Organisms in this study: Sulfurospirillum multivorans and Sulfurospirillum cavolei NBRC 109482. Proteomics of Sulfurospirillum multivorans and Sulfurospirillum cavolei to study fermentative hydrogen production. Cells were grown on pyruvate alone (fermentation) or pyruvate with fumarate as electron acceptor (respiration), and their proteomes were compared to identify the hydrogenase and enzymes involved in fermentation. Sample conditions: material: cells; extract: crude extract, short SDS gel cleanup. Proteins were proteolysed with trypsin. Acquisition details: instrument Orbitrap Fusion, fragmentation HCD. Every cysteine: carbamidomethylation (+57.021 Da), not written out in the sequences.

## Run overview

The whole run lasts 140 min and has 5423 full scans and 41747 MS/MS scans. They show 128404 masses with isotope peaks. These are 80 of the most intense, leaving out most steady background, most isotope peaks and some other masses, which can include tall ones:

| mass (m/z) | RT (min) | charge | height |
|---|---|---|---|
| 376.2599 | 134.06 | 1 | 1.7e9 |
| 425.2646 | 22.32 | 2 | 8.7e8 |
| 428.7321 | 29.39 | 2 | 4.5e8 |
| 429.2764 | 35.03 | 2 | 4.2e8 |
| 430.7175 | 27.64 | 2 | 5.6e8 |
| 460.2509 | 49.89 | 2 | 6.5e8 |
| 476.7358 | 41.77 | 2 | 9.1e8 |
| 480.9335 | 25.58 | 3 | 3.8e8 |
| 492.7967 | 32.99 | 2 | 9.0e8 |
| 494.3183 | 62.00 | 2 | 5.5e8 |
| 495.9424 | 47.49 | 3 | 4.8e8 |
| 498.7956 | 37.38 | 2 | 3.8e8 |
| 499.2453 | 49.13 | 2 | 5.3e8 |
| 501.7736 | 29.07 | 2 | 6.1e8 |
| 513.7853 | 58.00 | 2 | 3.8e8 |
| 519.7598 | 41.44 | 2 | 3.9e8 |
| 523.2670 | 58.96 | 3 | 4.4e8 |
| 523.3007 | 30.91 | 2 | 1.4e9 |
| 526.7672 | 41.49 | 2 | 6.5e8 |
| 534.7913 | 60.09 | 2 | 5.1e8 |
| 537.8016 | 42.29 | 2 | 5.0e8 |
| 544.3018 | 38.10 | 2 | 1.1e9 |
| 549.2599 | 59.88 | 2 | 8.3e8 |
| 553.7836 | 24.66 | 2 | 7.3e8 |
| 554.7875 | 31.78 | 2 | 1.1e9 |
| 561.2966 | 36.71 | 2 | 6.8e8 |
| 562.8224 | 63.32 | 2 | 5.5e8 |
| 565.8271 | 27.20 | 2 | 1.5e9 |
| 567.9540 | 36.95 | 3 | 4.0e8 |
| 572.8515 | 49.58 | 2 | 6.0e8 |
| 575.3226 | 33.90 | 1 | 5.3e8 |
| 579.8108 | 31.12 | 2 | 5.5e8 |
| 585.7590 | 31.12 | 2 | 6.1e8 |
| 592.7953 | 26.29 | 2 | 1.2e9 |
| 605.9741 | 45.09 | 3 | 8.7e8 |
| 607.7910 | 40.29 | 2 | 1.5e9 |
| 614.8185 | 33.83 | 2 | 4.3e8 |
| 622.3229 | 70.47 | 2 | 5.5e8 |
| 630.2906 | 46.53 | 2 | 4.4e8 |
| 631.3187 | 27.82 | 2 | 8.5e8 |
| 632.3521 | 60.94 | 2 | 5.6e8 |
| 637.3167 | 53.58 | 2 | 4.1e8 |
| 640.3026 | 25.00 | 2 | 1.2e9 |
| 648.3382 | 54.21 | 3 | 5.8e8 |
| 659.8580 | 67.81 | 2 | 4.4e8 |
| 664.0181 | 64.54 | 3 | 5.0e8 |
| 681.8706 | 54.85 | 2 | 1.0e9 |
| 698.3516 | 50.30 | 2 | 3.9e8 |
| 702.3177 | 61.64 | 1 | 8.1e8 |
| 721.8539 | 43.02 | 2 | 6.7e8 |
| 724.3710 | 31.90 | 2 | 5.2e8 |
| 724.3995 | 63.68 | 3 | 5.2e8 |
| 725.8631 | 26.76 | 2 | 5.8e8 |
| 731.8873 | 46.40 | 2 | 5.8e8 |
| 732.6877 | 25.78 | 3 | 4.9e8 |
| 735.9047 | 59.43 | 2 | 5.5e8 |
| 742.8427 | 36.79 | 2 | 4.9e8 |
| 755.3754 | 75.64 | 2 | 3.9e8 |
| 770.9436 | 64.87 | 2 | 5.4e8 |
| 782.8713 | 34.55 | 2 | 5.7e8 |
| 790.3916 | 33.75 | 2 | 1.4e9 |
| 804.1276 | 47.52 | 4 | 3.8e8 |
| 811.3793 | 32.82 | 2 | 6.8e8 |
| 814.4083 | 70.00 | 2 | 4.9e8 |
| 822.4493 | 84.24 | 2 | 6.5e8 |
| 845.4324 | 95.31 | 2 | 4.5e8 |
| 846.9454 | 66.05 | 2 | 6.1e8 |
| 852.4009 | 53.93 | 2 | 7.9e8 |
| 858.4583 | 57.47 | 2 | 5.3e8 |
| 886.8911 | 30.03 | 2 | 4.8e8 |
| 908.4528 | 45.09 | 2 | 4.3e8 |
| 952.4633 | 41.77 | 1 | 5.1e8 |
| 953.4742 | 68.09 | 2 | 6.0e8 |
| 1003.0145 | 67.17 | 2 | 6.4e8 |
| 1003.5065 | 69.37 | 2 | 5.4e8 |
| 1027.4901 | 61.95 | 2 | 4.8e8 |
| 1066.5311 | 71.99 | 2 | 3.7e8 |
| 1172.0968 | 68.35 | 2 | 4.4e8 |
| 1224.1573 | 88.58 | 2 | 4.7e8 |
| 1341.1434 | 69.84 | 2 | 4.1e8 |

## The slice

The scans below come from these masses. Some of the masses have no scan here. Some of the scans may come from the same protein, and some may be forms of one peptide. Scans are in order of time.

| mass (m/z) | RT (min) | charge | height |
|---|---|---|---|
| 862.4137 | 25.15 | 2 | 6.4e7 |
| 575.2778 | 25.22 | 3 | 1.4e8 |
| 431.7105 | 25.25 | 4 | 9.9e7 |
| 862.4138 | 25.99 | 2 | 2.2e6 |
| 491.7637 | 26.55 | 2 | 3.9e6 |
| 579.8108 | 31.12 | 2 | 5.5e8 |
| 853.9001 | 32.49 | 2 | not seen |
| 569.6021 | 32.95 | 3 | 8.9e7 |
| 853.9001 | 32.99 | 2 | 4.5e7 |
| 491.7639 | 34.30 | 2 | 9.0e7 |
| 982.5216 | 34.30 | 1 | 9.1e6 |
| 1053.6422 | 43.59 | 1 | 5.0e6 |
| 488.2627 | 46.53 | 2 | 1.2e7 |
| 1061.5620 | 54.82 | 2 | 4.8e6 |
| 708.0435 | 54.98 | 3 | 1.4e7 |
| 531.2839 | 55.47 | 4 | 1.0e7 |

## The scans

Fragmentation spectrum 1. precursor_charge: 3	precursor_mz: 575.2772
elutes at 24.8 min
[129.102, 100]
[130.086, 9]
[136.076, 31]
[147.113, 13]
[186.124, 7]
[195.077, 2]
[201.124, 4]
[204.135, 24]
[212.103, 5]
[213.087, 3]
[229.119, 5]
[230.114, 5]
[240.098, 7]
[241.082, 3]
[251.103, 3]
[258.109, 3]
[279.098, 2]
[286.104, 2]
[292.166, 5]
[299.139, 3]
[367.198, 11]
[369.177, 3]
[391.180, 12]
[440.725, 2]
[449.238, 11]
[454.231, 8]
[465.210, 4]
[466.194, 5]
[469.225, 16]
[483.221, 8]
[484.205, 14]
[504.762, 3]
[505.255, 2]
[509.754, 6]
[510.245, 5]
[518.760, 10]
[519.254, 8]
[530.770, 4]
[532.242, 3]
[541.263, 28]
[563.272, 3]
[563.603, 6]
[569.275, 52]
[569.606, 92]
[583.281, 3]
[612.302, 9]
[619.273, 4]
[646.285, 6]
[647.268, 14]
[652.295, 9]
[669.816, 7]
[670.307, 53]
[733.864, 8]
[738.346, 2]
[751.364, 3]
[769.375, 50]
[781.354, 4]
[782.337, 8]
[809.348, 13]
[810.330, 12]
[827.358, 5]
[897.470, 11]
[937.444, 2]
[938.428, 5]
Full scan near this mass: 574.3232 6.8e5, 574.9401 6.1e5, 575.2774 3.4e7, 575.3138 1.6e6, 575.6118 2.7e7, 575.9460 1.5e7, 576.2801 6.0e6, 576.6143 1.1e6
Sequence: QEKDYYKVESSYGK
Chance of being right: 99%
Not ruled out: none
Protein: Heat shock protein Hsp20 (SMUL_0547, A0AA86AL32)
Marked peaks: y1-H2O = 129.102 | precursor-NH3+++ = 569.606 | y6 = 670.307 | precursor-H2O+++ = 569.275 | y7 = 769.375 | immonium Y = 136.076 | y5 = 541.263 | y2 = 204.135 | b7-H2O++ = 469.225 | b5-NH3 = 647.268 | b4-NH3 = 484.205 | y1 = 147.113 | b6-H2O = 809.348 | b6-NH3 = 810.330 | y8 = 897.470 | y3 = 367.198 | y8++ = 449.238 | b8-H2O++ = 518.760 | y6-H2O = 652.295 | y1-NH3 = 130.086 | y10++ = 612.302 | y12++ = 733.864 | y4 = 454.231 | b4-H2O = 483.221 | b8-NH3++ = 519.254 | y2-H2O = 186.124 | b2-H2O = 240.098 | y11++ = 669.816 | b5-H2O = 646.285 | b6 = 827.358 | int YK = 292.166 | int VE = 229.119 | b7-NH3 = 938.428 | a2 = 230.114 | int VE-CO = 201.124 | y9++ = 530.770 | b9-H2O++ = 583.281 | int SY = 251.103 | b2-NH3 = 241.082 | b2 = 258.109 | b3-NH3 = 369.177 | y7-H2O = 751.364 | int DY = 279.098 | b7-H2O = 937.444 | y8-NH3++ = 440.725

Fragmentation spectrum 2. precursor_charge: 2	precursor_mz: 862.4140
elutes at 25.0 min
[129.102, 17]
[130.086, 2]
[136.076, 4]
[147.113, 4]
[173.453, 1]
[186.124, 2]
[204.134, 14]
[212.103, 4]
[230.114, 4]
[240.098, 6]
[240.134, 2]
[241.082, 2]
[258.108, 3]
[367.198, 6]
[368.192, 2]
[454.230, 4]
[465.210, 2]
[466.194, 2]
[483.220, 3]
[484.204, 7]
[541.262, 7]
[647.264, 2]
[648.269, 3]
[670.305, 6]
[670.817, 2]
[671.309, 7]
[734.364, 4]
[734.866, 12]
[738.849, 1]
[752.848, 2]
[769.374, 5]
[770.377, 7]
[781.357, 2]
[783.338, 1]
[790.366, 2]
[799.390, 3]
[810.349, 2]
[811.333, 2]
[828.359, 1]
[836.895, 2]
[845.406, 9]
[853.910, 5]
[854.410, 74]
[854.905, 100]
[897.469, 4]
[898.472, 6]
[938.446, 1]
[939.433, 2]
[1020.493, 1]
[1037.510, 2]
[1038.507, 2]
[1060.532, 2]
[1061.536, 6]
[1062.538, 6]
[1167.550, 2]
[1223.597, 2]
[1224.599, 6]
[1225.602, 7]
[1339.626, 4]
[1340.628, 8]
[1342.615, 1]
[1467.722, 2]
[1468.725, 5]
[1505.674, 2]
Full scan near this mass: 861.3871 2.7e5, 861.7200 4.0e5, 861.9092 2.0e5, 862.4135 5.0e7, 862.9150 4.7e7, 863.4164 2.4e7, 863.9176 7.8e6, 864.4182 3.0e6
Same neutral mass as scan 1, in a different charge state and at about the same time. Shared peaks include that scan's y1, y2, y3, y4, y5, y6, y7 and y8.
Sequence: QEKDYYKVESSYGK
Chance of being right: 99%
Not ruled out: none
Protein: Heat shock protein Hsp20 (SMUL_0547, A0AA86AL32)
Marked peaks: y1-H2O = 129.102 | y2 = 204.134 | b4-NH3 = 484.204 | y5 = 541.262 | b2-H2O = 240.098 | y3 = 367.198 | y6 = 670.305 | y7 = 769.374 | b11-H2O = 1339.626 | immonium Y = 136.076 | y8 = 897.469 | y4 = 454.230 | y1 = 147.113 | a2 = 230.114 | b2 = 258.108 | b4-H2O = 483.220 | b5-NH3 = 647.264 | y2-H2O = 186.124 | y9 = 1060.532 | y1-NH3 = 130.086 | b2-NH3 = 241.082 | b3-H2O = 368.192 | y10 = 1223.597

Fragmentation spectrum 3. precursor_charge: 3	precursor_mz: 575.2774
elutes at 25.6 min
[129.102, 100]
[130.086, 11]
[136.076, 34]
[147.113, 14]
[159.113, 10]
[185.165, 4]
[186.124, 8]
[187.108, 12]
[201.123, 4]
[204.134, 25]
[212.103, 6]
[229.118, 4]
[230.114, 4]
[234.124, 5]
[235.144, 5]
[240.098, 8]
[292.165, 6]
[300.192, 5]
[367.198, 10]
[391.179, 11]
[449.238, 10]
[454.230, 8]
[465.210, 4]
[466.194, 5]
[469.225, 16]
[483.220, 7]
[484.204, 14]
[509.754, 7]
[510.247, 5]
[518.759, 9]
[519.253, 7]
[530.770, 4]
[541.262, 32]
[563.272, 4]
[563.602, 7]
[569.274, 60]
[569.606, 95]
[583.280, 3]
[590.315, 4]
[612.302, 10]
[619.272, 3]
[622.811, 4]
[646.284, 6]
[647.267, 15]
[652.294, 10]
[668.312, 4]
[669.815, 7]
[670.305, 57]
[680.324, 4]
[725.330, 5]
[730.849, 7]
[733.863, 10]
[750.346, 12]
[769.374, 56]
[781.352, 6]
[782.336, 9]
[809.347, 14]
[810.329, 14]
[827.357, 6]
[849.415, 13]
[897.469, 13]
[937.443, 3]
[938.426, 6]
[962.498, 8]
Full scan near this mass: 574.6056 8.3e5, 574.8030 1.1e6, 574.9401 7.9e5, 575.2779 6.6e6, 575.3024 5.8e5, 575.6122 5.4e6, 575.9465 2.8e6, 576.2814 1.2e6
Same precursor as scan 1. The peaks in common include that scan's y6, y7, y8, y8++, y9++, y10++, y11++ and y12++.
Sequence: QEKDYYKVESSYGK
Chance of being right: 99%
Not ruled out: none
Protein: Heat shock protein Hsp20 (SMUL_0547, A0AA86AL32)
Marked peaks: y1-H2O = 129.102 | precursor-NH3+++ = 569.606 | precursor-H2O+++ = 569.274 | y6 = 670.305 | y7 = 769.374 | immonium Y = 136.076 | y5 = 541.262 | y2 = 204.134 | b7-H2O++ = 469.225 | b5-NH3 = 647.267 | b6-H2O = 809.347 | y1 = 147.113 | b6-NH3 = 810.329 | b4-NH3 = 484.204 | y8 = 897.469 | y2-NH3 = 187.108 | y1-NH3 = 130.086 | y6-H2O = 652.294 | y3 = 367.198 | y8++ = 449.238 | y10++ = 612.302 | y12++ = 733.863 | b8-H2O++ = 518.759 | b2-H2O = 240.098 | y4 = 454.230 | y2-H2O = 186.124 | y11++ = 669.815 | b4-H2O = 483.220 | b8-NH3++ = 519.253 | b5-H2O = 646.284 | b6 = 827.357 | b7-NH3 = 938.426 | int YK = 292.165 | int VE-CO = 201.123 | a2 = 230.114 | int VE = 229.118 | y9++ = 530.770 | b9-H2O++ = 583.280 | b7-H2O = 937.443

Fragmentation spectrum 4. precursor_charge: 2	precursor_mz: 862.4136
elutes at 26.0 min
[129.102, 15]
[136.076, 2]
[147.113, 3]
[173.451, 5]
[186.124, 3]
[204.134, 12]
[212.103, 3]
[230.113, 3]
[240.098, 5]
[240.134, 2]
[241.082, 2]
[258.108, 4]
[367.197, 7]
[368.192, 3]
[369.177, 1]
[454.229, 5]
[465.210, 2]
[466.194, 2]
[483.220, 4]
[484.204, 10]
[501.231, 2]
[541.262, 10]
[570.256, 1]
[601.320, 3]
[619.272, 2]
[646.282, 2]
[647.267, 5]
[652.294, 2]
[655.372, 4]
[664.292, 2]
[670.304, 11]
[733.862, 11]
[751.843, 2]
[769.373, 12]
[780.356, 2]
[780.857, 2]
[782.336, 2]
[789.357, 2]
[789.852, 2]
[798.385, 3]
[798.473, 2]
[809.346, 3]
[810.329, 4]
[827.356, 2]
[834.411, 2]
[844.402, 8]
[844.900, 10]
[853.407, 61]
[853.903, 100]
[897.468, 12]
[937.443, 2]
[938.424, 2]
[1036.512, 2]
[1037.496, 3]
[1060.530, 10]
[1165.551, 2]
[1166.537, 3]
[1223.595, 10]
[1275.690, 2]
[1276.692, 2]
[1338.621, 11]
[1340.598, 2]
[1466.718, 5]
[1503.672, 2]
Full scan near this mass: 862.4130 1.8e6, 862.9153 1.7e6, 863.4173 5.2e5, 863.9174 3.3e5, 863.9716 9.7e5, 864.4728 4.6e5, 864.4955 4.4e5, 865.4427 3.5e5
Same precursor as scan 2. Shared peaks include that scan's y3, y4, y5, y6, y7, y8, y9 and y10.
Sequence: QEKDYYKVESSYGK
Chance of being right: 99%
Not ruled out: none
Protein: Heat shock protein Hsp20 (SMUL_0547, A0AA86AL32)
Marked peaks: precursor-NH3++ = 853.903 | precursor-H2O++ = 853.407 | y1-H2O = 129.102 | y8 = 897.468 | y2 = 204.134 | y7 = 769.373 | y12++ = 733.862 | y6 = 670.304 | y11 = 1338.621 | y5 = 541.262 | b4-NH3 = 484.204 | y10 = 1223.595 | y9 = 1060.530 | y3 = 367.197 | y12 = 1466.718 | b5-NH3 = 647.267 | y4 = 454.229 | b2-H2O = 240.098 | b4-H2O = 483.220 | b2 = 258.108 | b6-NH3 = 810.329 | a2 = 230.113 | b6-H2O = 809.346 | b3-H2O = 368.192 | b8-NH3 = 1037.496 | y2-H2O = 186.124 | b9-NH3 = 1166.537 | y1 = 147.113 | y13++ = 798.385 | b8-H2O = 1036.512 | immonium Y = 136.076 | b5-H2O = 646.282 | b7-H2O = 937.443 | b7-NH3 = 938.424 | b5 = 664.292 | b13++ isotope = 789.852 | b13-H2O++ isotope = 780.857 | y6-H2O = 652.294 | b13++ = 789.357 | b9-H2O = 1165.551 | b4 = 501.231 | b11-NH3 = 1340.598 | b12-NH3 = 1503.672 | b6 = 827.356 | b13-H2O++ = 780.356 | b2-NH3 = 241.082 | b12-H2O++ = 751.843 | b3-NH3 = 369.177 | int KDYY = 570.256

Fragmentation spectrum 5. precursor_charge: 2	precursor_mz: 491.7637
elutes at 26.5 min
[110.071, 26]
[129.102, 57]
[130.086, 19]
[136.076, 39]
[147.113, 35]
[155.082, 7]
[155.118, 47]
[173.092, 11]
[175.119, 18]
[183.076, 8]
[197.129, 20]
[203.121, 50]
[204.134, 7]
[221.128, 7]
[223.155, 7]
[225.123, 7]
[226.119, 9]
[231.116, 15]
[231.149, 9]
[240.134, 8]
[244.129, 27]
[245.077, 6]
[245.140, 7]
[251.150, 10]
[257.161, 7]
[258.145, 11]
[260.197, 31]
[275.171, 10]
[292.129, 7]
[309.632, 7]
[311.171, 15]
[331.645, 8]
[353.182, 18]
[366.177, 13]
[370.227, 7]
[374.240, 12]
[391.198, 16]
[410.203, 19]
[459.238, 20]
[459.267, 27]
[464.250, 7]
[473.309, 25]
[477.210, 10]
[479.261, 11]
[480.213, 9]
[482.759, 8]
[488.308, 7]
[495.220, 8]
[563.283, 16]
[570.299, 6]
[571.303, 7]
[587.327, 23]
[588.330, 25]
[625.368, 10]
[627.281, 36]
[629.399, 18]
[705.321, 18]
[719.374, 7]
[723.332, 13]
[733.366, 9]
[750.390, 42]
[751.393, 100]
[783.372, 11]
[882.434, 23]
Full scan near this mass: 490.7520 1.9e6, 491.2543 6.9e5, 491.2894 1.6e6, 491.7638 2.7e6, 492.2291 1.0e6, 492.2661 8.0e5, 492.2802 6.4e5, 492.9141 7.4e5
Sequence: EDIHIDLK
Chance of being right: 99%
Not ruled out: none
Protein: Heat shock protein Hsp20 (SMUL_0547, A0AA86AL32)
Marked peaks: y1-H2O = 129.102 | y1 = 147.113 | y2 = 260.197 | immonium H = 110.071 | y1-NH3 = 130.086 | b6-H2O = 705.321 | b6 = 723.332 | y5 = 625.368 | b4-H2O = 477.210 | precursor-H2O++ = 482.759 | b4 = 495.220 | y4 = 488.308 | b2 = 245.077

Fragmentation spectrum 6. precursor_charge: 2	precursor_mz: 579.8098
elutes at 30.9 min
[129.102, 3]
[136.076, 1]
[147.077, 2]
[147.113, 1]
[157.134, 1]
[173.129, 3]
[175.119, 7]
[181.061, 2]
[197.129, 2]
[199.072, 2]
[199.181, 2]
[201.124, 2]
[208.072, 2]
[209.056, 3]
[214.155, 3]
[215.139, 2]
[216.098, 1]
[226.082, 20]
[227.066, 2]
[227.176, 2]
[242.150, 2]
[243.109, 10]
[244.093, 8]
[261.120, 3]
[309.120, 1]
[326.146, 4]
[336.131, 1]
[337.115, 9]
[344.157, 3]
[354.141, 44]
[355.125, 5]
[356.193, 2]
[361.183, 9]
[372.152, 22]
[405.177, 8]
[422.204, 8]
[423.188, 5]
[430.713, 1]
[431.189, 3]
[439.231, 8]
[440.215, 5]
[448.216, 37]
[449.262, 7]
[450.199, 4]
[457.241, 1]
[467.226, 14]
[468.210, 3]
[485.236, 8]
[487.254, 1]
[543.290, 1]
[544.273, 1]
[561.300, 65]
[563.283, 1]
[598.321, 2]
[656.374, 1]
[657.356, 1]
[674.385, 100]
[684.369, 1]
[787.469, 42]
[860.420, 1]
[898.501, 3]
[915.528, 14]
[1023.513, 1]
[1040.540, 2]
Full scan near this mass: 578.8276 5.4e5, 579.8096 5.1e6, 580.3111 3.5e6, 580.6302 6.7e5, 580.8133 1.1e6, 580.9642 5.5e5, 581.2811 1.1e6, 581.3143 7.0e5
Sequence: ENQIIISGER
Chance of being right: 70%
Not ruled out: ENQLIISGER, probability 30%
Protein: Heat shock protein Hsp20 (SMUL_0547, A0AA86AL32)
Marked peaks (top candidate): y6 = 674.385 | y5 = 561.300 | b3-H2O = 354.141 | y7 = 787.469 | y4 = 448.216 | b3 = 372.152 | b2-H2O = 226.082 | y8 = 915.528 | b4-H2O = 467.226 | int NQ = 243.109 | y3 = 361.183 | b2 = 244.093 | b4 = 485.236 | y1 = 175.119 | y8-H2O++ = 449.262 | b3-NH3 = 355.125 | y8-NH3 = 898.501 | y4-NH3 = 431.189 | b4-NH3 = 468.210 | int QI-CO = 214.155 | int IS-CO = 173.129 | a3 = 344.157 | b2-NH3 = 227.066 | b5 = 598.321 | int QI = 242.150 | int II-CO = 199.181 | int NQI = 356.193 | int II = 227.176 | int IS = 201.124 | a2 = 216.098 | y5-NH3 = 544.273 | y6-H2O = 656.374 | a4 = 457.241 | y5-H2O = 543.290 | y6-NH3 = 657.356

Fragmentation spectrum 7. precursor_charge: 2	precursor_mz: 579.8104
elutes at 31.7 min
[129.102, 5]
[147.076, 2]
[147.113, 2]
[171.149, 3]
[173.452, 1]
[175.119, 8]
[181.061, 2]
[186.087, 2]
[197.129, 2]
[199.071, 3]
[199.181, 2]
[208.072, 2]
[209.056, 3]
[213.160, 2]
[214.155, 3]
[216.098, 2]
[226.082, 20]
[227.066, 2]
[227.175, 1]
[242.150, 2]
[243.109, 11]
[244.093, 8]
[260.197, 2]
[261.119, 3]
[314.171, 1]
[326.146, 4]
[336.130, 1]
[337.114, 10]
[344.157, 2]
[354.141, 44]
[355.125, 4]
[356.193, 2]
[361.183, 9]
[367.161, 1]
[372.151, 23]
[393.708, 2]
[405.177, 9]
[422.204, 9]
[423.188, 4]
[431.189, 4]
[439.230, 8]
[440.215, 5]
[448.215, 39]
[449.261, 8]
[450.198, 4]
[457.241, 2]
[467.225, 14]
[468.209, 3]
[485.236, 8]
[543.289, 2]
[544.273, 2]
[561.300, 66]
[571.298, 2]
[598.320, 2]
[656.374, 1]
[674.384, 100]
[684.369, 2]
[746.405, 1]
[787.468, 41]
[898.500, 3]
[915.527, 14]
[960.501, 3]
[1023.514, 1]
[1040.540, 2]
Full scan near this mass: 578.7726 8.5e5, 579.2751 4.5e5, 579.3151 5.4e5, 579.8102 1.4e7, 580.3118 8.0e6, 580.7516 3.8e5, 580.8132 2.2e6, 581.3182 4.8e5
Sequence: ENQIIISGER
Chance of being right: 70%
Not ruled out: ENQLIISGER, probability 30%
Protein: Heat shock protein Hsp20 (SMUL_0547, A0AA86AL32)
Marked peaks (top candidate): y6 = 674.384 | y5 = 561.300 | b3-H2O = 354.141 | y7 = 787.468 | y4 = 448.215 | b3 = 372.151 | b2-H2O = 226.082 | y8 = 915.527 | b4-H2O = 467.225 | int NQ = 243.109 | y3 = 361.183 | b4 = 485.236 | b2 = 244.093 | y8-H2O++ = 449.261 | y1 = 175.119 | b3-NH3 = 355.125 | y4-NH3 = 431.189 | y8-NH3 = 898.500 | b4-NH3 = 468.209 | int QI-CO = 214.155 | a3 = 344.157 | b5 = 598.320 | b2-NH3 = 227.066 | int QI = 242.150 | int NQI = 356.193 | y5-NH3 = 544.273 | a4 = 457.241 | precursor-NH3++ = 571.298 | int II-CO = 199.181 | a2 = 216.098 | y5-H2O = 543.289 | int II = 227.175 | y6-H2O = 656.374

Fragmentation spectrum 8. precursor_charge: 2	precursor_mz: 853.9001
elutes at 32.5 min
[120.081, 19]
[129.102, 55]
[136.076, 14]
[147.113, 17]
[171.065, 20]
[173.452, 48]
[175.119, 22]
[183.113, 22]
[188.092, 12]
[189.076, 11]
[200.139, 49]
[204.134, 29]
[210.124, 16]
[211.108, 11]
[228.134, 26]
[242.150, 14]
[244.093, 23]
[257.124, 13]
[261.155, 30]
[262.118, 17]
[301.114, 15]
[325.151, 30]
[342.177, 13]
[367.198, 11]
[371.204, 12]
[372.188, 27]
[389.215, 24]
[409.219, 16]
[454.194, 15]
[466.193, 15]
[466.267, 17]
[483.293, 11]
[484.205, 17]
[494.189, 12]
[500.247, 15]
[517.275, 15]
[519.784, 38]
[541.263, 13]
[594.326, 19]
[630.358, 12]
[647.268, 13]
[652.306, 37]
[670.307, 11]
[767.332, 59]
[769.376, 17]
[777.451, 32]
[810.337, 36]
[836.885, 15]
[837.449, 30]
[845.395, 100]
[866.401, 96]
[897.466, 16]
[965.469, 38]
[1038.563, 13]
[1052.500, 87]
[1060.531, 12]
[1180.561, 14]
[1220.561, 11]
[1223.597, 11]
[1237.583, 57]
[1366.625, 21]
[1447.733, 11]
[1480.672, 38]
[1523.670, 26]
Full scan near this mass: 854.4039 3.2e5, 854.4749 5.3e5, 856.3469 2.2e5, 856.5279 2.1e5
Relative to scan 1, the neutral mass is about 17.02 Da lighter. Recurring here: scan 1's y1, y2, y3, y5, y6, y7 and y8. Moved by the same mass: that scan's b6 to 810.337.
Sequence: (-17.03)-QEKDYYKVESSYGK
Chance of being right: 99%
Not ruled out: none
Protein: Heat shock protein Hsp20 (SMUL_0547, A0AA86AL32)
Marked peaks: precursor-NH3++ = 845.395 | y1-H2O = 129.102 | b6 = 810.337 | y2 = 204.134 | b4 = 484.205 | y7 = 769.376 | y1 = 147.113 | y8 = 897.466 | b4-H2O = 466.193 | immonium Y = 136.076 | y5 = 541.263 | b5 = 647.268 | y9 = 1060.531 | y10 = 1223.597 | y6 = 670.307 | y3 = 367.198
Likely interfering peptide: QVNEGQSVVDNEYAR (2+, m/z 854.40): y1 = 175.119 | b2 = 228.134 | b3 = 342.177 | y3 = 409.219 | y5 = 652.306 | y6 = 767.332 | y7 = 866.401 | y8 = 965.469 | y9 = 1052.500 | y10 = 1180.561 | y11 = 1237.583 | y12 = 1366.625 | y13 = 1480.672

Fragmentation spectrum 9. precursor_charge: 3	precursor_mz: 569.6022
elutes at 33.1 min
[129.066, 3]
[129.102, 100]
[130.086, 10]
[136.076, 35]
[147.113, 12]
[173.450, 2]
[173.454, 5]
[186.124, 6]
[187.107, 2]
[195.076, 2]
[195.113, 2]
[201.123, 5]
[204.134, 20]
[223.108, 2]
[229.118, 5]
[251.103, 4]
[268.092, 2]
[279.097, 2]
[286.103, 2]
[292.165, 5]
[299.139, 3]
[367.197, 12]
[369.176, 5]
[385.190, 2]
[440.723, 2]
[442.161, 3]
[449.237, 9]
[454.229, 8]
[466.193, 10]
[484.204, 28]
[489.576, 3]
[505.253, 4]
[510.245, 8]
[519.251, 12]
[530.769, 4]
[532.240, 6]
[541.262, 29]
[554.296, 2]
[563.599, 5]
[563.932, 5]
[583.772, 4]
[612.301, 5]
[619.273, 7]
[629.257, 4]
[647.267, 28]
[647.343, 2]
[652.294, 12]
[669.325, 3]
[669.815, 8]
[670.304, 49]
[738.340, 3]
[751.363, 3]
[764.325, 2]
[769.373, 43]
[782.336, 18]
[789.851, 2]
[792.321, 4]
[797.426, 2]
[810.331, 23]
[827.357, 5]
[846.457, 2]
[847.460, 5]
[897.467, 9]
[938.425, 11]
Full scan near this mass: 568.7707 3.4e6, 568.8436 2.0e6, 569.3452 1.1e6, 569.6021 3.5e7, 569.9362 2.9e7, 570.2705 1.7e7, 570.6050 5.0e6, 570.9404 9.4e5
The same neutral mass as scan 8, in a different charge state. The peaks in common include scan 8's b6, y1, y2, y3, y5, y6, y7 and y8.
Sequence: (-17.03)-QEKDYYKVESSYGK
Chance of being right: 99%
Not ruled out: none
Protein: Heat shock protein Hsp20 (SMUL_0547, A0AA86AL32)
Marked peaks: y1-H2O = 129.102 | y6 = 670.304 | y7 = 769.373 | immonium Y = 136.076 | y5 = 541.262 | b4 = 484.204 | b5 = 647.267 | b6 = 810.331 | y2 = 204.134 | a6 = 782.336 | y1 = 147.113 | b8++ = 519.251 | y6-H2O = 652.294 | y3 = 367.197 | b7 = 938.425 | b4-H2O = 466.193 | y1-NH3 = 130.086 | y8 = 897.467 | y8++ = 449.237 | y4 = 454.229 | y11++ = 669.815 | b8-H2O++ = 510.245 | a5 = 619.273 | y2-H2O = 186.124 | precursor-NH3+++ = 563.932 | b3 = 369.176 | int YK = 292.165 | y10++ = 612.301 | int VE-CO = 201.123 | precursor-H2O+++ = 563.599 | int VE = 229.118 | b9++ = 583.772 | b6-H2O = 792.321 | y9++ = 530.769 | b5-H2O = 629.257 | int SY = 251.103 | y12+++ = 489.576 | y7-H2O = 751.363 | int DYY = 442.161 | int DY = 279.097 | y2-NH3 = 187.107 | y7++ = 385.190 | y8-NH3++ = 440.723 | int SY-CO = 223.108 | int YYKV = 554.296

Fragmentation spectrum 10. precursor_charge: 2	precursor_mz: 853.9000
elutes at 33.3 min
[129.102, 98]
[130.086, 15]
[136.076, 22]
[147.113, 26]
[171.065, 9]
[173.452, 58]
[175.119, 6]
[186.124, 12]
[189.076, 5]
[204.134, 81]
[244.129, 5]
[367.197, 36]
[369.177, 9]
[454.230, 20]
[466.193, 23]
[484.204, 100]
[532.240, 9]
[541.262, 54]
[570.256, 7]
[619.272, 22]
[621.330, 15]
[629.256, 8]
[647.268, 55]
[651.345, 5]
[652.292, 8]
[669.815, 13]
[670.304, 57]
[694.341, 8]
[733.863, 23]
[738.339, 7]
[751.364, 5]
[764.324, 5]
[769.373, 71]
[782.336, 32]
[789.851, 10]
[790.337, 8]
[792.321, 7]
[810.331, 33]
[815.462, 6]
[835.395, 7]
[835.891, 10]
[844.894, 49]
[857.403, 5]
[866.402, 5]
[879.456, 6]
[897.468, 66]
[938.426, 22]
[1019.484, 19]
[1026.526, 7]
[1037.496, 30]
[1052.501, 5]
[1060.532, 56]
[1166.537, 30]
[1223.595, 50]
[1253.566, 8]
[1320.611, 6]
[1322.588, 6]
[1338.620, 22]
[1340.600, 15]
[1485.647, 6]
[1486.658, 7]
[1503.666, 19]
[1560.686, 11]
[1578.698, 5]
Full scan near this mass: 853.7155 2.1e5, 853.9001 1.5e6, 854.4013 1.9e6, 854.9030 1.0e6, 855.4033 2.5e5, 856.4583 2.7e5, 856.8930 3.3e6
The same precursor as scan 8. The peaks in common include that scan's y2, y3, y5, y6, y7, y8, y9 and y10.
Sequence: (-17.03)-QEKDYYKVESSYGK
Chance of being right: 99%
Not ruled out: none
Protein: Heat shock protein Hsp20 (SMUL_0547, A0AA86AL32)
Marked peaks: b4 = 484.204 | y1-H2O = 129.102 | y2 = 204.134 | y7 = 769.373 | y8 = 897.468 | y6 = 670.304 | y9 = 1060.532 | b5 = 647.268 | y5 = 541.262 | y10 = 1223.595 | precursor-H2O++ = 844.894 | y3 = 367.197 | b6 = 810.331 | a6 = 782.336 | b8 = 1037.496 | b9 = 1166.537 | y1 = 147.113 | y12++ = 733.863 | b4-H2O = 466.193 | b7 = 938.426 | a5 = 619.272 | y11 = 1338.620 | immonium Y = 136.076 | y4 = 454.230 | b8-H2O = 1019.484 | b12 = 1503.666 | b11 = 1340.600 | y1-NH3 = 130.086 | y11++ = 669.815 | y2-H2O = 186.124 | b13 = 1560.686 | b3 = 369.177 | b10 = 1253.566 | y6-H2O = 652.292 | b5-H2O = 629.256 | b6-H2O = 792.321 | b12-H2O isotope = 1486.658 | int KDYY = 570.256 | b11-H2O = 1322.588 | y8-H2O = 879.456 | b12-H2O = 1485.647 | y11-H2O = 1320.611 | int KD = 244.129 | y7-H2O = 751.364

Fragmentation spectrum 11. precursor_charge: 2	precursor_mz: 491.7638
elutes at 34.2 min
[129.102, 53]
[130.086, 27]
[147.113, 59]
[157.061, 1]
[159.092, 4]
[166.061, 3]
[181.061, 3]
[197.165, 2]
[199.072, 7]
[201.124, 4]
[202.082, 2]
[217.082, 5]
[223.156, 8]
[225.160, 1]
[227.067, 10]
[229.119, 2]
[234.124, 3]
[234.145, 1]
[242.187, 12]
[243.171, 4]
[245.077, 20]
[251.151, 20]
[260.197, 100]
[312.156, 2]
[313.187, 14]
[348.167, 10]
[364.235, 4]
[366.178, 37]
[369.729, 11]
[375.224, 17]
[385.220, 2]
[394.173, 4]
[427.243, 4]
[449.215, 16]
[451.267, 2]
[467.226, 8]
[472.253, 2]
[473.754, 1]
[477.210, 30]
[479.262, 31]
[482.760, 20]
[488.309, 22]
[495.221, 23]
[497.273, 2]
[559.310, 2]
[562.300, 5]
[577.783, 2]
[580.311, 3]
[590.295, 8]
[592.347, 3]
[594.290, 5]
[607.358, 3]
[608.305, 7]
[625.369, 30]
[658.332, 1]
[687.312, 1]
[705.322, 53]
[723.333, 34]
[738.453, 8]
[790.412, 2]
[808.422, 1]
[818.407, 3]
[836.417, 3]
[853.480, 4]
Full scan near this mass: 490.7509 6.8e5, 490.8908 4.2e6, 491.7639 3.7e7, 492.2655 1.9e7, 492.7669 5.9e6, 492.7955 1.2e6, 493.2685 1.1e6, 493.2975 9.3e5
Same precursor as scan 5, but 8 min later. The peaks in common include that scan's b2, b4, b6, y1, y2, y4 and y5.
Sequence: EDIHIDLK
Chance of being right: 99%
Not ruled out: none
Protein: Heat shock protein Hsp20 (SMUL_0547, A0AA86AL32)
Marked peaks: y2 = 260.197 | y1 = 147.113 | y1-H2O = 129.102 | b6-H2O = 705.322 | int DIH = 366.178 | b6 = 723.333 | int DIHI = 479.262 | y5 = 625.369 | b4-H2O = 477.210 | y1-NH3 = 130.086 | b4 = 495.221 | y4 = 488.309 | b2 = 245.077 | precursor-H2O++ = 482.760 | int IH = 251.151 | y3 = 375.224 | y5++ = 313.187 | y2-H2O = 242.187 | y6++ = 369.729 | b2-H2O = 227.067 | a4 = 467.226 | int IH-CO = 223.156 | b5-H2O = 590.295 | y6 = 738.453 | b5 = 608.305 | a2 = 217.082 | int IHI = 364.235 | y7 = 853.480 | y7++ = 427.243 | int DI-CO = 201.124 | y2-NH3 = 243.171 | b7 = 836.417 | b7-H2O = 818.407 | y5-H2O = 607.358 | a5 = 580.311 | int DI = 229.119 | a7 = 808.422

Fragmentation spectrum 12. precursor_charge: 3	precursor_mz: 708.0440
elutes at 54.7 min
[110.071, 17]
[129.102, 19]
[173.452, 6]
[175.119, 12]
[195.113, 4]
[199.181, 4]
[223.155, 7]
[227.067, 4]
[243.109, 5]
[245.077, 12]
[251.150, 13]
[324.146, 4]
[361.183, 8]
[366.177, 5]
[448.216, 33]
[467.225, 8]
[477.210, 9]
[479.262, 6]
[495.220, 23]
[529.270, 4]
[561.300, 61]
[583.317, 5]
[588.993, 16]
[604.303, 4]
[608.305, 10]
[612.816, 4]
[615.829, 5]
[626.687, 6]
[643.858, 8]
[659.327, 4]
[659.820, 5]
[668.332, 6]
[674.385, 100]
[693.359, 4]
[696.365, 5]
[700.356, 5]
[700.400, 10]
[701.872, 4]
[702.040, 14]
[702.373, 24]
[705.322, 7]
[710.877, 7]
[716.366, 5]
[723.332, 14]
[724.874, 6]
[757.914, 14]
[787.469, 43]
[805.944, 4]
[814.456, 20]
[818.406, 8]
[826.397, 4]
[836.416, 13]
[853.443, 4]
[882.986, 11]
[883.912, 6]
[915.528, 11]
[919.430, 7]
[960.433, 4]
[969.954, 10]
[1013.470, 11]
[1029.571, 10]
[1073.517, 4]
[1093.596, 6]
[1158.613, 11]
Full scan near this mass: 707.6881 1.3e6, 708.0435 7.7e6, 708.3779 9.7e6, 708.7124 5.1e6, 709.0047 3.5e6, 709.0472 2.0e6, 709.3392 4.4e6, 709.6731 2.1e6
Compared with scan 11, this peptide measures about 1139.60 Da heavier. Recurring here: that scan's b2, b4, b5, b6 and b7. Moved by the same mass, divided by the ion's charge: scan 11's y5++ to 882.986 (y15++ here).
Sequence: EDIHIDLKENQIIISGER
Chance of being right: 70%
Not ruled out: EDIHIDLKENQLIISGER, probability 30%
Protein: Heat shock protein Hsp20 (SMUL_0547, A0AA86AL32)
Marked peaks (top candidate): y6 = 674.385 | y5 = 561.300 | y7 = 787.469 | y4 = 448.216 | precursor-NH3+++ = 702.373 | b4 = 495.220 | y14++ = 814.456 | immonium H = 110.071 | y15+++ = 588.993 | y13++ = 757.914 | b6 = 723.332 | precursor-H2O+++ = 702.040 | b7 = 836.416 | int IH = 251.150 | y1 = 175.119 | b2 = 245.077 | y15++ = 882.986 | y8 = 915.528 | y10 = 1158.613 | y12++ = 700.400 | y9 = 1029.571 | b5 = 608.305 | b4-H2O = 477.210 | y3 = 361.183 | b7-H2O = 818.406 | a4 = 467.225 | y11++ = 643.858 | b6-H2O = 705.322 | int IH-CO = 223.155 | b11++ = 668.332 | b12++ = 724.874 | y16+++ = 626.687 | int DIHI = 479.262 | b11-NH3++ = 659.820 | int NQ = 243.109 | int DIH = 366.177 | b12-NH3++ = 716.366 | b10++ = 604.303 | y14-NH3++ = 805.944 | b2-H2O = 227.067 | b11-H2O++ = 659.327

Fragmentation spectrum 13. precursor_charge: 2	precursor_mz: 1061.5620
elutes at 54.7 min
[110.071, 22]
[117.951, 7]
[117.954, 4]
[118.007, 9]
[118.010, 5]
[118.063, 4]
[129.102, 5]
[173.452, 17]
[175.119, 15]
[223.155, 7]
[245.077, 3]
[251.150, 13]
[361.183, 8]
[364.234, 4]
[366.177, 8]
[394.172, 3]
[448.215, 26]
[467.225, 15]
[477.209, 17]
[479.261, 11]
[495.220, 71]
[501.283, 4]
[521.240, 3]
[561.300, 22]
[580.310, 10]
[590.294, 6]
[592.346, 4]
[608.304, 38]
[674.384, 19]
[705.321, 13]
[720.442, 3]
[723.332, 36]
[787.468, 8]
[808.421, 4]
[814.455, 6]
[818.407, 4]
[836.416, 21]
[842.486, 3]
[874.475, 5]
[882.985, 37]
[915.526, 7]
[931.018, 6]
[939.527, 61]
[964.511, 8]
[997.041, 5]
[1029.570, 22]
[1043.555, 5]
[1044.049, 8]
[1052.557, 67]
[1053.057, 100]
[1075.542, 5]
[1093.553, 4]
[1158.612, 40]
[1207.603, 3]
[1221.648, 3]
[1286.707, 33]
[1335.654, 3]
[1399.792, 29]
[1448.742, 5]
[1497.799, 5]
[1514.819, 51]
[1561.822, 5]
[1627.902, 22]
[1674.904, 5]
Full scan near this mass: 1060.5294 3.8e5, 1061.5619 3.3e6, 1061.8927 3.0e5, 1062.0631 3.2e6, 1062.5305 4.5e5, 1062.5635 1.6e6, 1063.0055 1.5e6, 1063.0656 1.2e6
Against scan 11, the neutral mass is about 1139.60 Da heavier. Shared peaks include scan 11's b2, b4, b5, b6 and b7. Shifted by that mass, divided by the ion's charge: scan 11's y1 to 1286.707 (y11 here), y2 to 1399.792 (y12 here), y3 to 1514.819 (y13 here), y4 to 1627.902 (y14 here), y5++ to 882.985 (y15++ here).
Sequence: EDIHIDLKENQIIISGER
Chance of being right: 70%
Not ruled out: EDIHIDLKENQLIISGER, probability 30%
Protein: Heat shock protein Hsp20 (SMUL_0547, A0AA86AL32)
Marked peaks (top candidate): precursor-NH3++ = 1053.057 | b4 = 495.220 | precursor-H2O++ = 1052.557 | y16++ = 939.527 | y13 = 1514.819 | y10 = 1158.612 | b5 = 608.304 | y15++ = 882.985 | b6 = 723.332 | y11 = 1286.707 | y12 = 1399.792 | y4 = 448.215 | y5 = 561.300 | y14 = 1627.902 | y9 = 1029.570 | immonium H = 110.071 | b7 = 836.416 | y6 = 674.384 | b4-H2O = 477.209 | a4 = 467.225 | y1 = 175.119 | b6-H2O = 705.321 | int IH = 251.150 | int DIHI = 479.261 | a5 = 580.310 | b8 = 964.511 | y7 = 787.468 | int DIH = 366.177 | y3 = 361.183 | y8 = 915.526 | int IH-CO = 223.155 | y14++ = 814.455 | y16-NH3++ = 931.018 | b5-H2O = 590.294 | y15-NH3++ = 874.475 | b9-H2O = 1075.542 | b14 = 1674.904 | b12 = 1448.742 | b13 = 1561.822 | y13-NH3 = 1497.799 | y17++ = 997.041 | a7 = 808.421 | b9 = 1093.553 | b7-H2O = 818.407 | int IHI = 364.234 | b2 = 245.077 | b11 = 1335.654 | b10 = 1207.603

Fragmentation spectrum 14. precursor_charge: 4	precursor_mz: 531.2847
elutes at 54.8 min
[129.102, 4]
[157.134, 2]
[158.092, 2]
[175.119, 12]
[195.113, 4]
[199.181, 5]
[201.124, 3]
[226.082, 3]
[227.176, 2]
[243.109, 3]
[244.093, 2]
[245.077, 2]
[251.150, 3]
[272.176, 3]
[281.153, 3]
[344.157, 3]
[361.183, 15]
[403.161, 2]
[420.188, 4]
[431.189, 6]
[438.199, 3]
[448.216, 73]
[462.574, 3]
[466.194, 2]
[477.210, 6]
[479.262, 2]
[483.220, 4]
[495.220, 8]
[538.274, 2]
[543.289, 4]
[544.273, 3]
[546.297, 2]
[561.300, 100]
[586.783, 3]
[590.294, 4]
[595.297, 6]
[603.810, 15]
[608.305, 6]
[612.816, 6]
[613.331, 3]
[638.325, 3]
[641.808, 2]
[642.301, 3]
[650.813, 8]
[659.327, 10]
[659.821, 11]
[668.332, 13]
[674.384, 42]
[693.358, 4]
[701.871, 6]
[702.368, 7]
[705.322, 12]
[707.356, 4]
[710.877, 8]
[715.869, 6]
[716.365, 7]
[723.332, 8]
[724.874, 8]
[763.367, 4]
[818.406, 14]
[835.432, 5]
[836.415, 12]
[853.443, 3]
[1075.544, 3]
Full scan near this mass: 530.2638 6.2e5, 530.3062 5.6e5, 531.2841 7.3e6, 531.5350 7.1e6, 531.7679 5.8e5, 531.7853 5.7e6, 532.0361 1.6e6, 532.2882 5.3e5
Compared with scan 11, this peptide measures about 1139.60 Da heavier. Recurring here: that scan's b2, b4, b5, b6 and b7.
Sequence: EDIHIDLKENQIIISGER
Chance of being right: 70%
Not ruled out: EDIHIDLKENQLIISGER, probability 30%
Protein: Heat shock protein Hsp20 (SMUL_0547, A0AA86AL32)
Marked peaks (top candidate): y5 = 561.300 | y4 = 448.216 | y6 = 674.384 | y3 = 361.183 | b7-H2O = 818.406 | b11++ = 668.332 | b6-H2O = 705.322 | y1 = 175.119 | b7 = 836.415 | b11-NH3++ = 659.821 | b11-H2O++ = 659.327 | b12++ = 724.874 | b6 = 723.332 | b4 = 495.220 | b12-NH3++ = 716.365 | b10-H2O++ = 595.297 | b12-H2O++ = 715.869 | b4-H2O = 477.210 | y4-NH3 = 431.189 | b5 = 608.305 | int II-CO = 199.181 | b5-H2O = 590.294 | y5-H2O = 543.289 | int EN-H2O = 226.082 | int NQ = 243.109 | y3-NH3 = 344.157 | b9-H2O = 1075.544 | int IS = 201.124 | y5++ = 281.153 | y5-NH3 = 544.273 | int IH = 251.150 | b2 = 245.077 | y1-NH3 = 158.092 | int EN = 244.093 | b9-H2O++ = 538.274 | int II = 227.176 | int DIHI = 479.262

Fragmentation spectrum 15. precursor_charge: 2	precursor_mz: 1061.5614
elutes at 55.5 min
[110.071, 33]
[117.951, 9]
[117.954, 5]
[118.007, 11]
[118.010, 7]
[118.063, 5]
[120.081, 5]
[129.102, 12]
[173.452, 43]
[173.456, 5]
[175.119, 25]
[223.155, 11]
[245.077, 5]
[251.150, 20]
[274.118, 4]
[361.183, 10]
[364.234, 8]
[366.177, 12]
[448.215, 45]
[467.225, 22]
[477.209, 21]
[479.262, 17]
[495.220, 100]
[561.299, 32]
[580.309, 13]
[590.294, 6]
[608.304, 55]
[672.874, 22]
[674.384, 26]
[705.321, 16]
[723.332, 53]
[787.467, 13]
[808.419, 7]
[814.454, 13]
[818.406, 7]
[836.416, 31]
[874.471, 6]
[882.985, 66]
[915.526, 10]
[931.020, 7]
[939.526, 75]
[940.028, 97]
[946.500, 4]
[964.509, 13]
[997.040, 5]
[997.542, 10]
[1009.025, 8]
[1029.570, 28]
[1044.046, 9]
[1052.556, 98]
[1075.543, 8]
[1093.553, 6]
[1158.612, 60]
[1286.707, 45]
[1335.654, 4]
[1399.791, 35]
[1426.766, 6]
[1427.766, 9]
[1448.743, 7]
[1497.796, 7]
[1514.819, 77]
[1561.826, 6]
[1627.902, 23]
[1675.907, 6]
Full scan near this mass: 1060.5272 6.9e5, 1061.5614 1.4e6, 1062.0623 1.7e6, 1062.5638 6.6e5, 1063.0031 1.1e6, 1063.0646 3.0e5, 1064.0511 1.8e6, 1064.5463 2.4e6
Compared with scan 11, this peptide measures about 1139.60 Da heavier. Recurring here: scan 11's b2, b4, b5, b6 and b7. Shifted by that mass, divided by the ion's charge: that scan's y1 to 1286.707 (y11 here), y2 to 1399.791 (y12 here), y3 to 1514.819 (y13 here), y4 to 1627.902 (y14 here), y5++ to 882.985 (y15++ here).
Sequence: EDIHIDLKENQIIISGER
Chance of being right: 70%
Not ruled out: EDIHIDLKENQLIISGER, probability 30%
Protein: Heat shock protein Hsp20 (SMUL_0547, A0AA86AL32)
Marked peaks (top candidate): b4 = 495.220 | precursor-H2O++ = 1052.556 | y16++ isotope = 940.028 | y13 = 1514.819 | y16++ = 939.526 | y15++ = 882.985 | y10 = 1158.612 | b5 = 608.304 | b6 = 723.332 | y11 = 1286.707 | y4 = 448.215 | y12 = 1399.791 | immonium H = 110.071 | y5 = 561.299 | b7 = 836.416 | y9 = 1029.570 | y6 = 674.384 | y1 = 175.119 | y14 = 1627.902 | a4 = 467.225 | b4-H2O = 477.209 | int IH = 251.150 | int DIHI = 479.262 | b6-H2O = 705.321 | y14++ = 814.454 | y7 = 787.467 | a5 = 580.309 | b8 = 964.509 | int DIH = 366.177 | int IH-CO = 223.155 | y17++ isotope = 997.542 | y8 = 915.526 | y3 = 361.183 | b9-H2O = 1075.543 | int IHI = 364.234 | b7-H2O = 818.406 | a7 = 808.419 | y13-NH3 = 1497.796 | b12 = 1448.743 | y16-NH3++ = 931.020 | b5-H2O = 590.294 | b9 = 1093.553 | b13 = 1561.826 | y15-NH3++ = 874.471 | b2 = 245.077 | y17++ = 997.040 | b11 = 1335.654 | b8-H2O = 946.500

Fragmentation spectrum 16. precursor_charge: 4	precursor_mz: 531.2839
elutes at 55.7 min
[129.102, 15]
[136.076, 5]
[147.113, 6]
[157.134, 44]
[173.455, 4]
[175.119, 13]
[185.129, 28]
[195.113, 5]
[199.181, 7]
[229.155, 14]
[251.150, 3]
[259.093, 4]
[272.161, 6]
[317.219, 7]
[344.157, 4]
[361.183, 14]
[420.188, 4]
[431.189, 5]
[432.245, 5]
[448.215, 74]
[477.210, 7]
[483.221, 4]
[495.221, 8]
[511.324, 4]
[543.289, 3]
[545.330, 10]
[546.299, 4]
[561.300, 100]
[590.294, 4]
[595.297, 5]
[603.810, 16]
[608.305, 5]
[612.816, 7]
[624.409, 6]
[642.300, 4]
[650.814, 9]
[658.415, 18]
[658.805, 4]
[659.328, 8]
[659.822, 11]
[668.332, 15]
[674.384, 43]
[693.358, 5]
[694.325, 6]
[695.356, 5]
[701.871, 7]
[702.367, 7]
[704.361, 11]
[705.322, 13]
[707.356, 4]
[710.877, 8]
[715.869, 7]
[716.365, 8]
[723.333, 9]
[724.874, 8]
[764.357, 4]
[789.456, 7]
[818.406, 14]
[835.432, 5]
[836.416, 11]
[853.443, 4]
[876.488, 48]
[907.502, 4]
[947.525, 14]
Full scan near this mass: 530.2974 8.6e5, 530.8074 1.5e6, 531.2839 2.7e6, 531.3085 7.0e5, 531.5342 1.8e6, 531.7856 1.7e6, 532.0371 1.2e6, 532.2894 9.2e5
Against scan 11, the neutral mass is about 1139.59 Da heavier. Shared peaks include scan 11's b4, b5, b6 and b7.
Sequence: EDIHIDLKENQIIISGER
Chance of being right: 70%
Not ruled out: EDIHIDLKENQLIISGER, probability 30%
Protein: Heat shock protein Hsp20 (SMUL_0547, A0AA86AL32)
Marked peaks (top candidate): y5 = 561.300 | y4 = 448.215 | y6 = 674.384 | b11++ = 668.332 | b7-H2O = 818.406 | y3 = 361.183 | y1 = 175.119 | b6-H2O = 705.322 | b11-NH3++ = 659.822 | b7 = 836.416 | b6 = 723.333 | b11-H2O++ = 659.328 | b12-NH3++ = 716.365 | b12++ = 724.874 | b4 = 495.221 | b12-H2O++ = 715.869 | b4-H2O = 477.210 | b10-H2O++ = 595.297 | b5 = 608.305 | y4-NH3 = 431.189 | b5-H2O = 590.294 | y3-NH3 = 344.157 | y5-H2O = 543.289 | int IH = 251.150

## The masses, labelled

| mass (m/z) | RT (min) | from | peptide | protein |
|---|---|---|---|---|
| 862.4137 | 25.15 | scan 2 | QEKDYYKVESSYGK | Heat shock protein Hsp20 (A0AA86AL32) |
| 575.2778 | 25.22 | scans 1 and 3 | QEKDYYKVESSYGK | Heat shock protein Hsp20 (A0AA86AL32) |
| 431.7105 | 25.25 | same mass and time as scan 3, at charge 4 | QEKDYYKVESSYGK | Heat shock protein Hsp20 (A0AA86AL32) |
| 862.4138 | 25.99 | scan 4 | QEKDYYKVESSYGK | Heat shock protein Hsp20 (A0AA86AL32) |
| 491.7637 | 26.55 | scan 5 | EDIHIDLK | Heat shock protein Hsp20 (A0AA86AL32) |
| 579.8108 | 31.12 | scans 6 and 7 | ENQIIISGER (I or L uncertain) | Heat shock protein Hsp20 (A0AA86AL32) |
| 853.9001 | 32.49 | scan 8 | (-17.03)-QEKDYYKVESSYGK | Heat shock protein Hsp20 (A0AA86AL32) |
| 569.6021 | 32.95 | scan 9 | (-17.03)-QEKDYYKVESSYGK | Heat shock protein Hsp20 (A0AA86AL32) |
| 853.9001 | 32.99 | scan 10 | (-17.03)-QEKDYYKVESSYGK | Heat shock protein Hsp20 (A0AA86AL32) |
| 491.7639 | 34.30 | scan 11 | EDIHIDLK | Heat shock protein Hsp20 (A0AA86AL32) |
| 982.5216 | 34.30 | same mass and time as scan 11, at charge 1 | EDIHIDLK | Heat shock protein Hsp20 (A0AA86AL32) |
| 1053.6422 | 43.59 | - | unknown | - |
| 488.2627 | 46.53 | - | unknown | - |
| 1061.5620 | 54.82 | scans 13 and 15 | EDIHIDLKENQIIISGER (I or L uncertain) | Heat shock protein Hsp20 (A0AA86AL32) |
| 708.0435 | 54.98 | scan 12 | EDIHIDLKENQIIISGER (I or L uncertain) | Heat shock protein Hsp20 (A0AA86AL32) |
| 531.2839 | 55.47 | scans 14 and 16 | EDIHIDLKENQIIISGER (I or L uncertain) | Heat shock protein Hsp20 (A0AA86AL32) |

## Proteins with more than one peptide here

- Scans 1, 2, 3, 4, 5, 6, 7, 8, 9, 10, 11, 12, 13, 14, 15 and 16: 4 peptides of Heat shock protein Hsp20 (SMUL_0547, A0AA86AL32). These scans cover residues 60-77 and 84-97 of its 142 residues.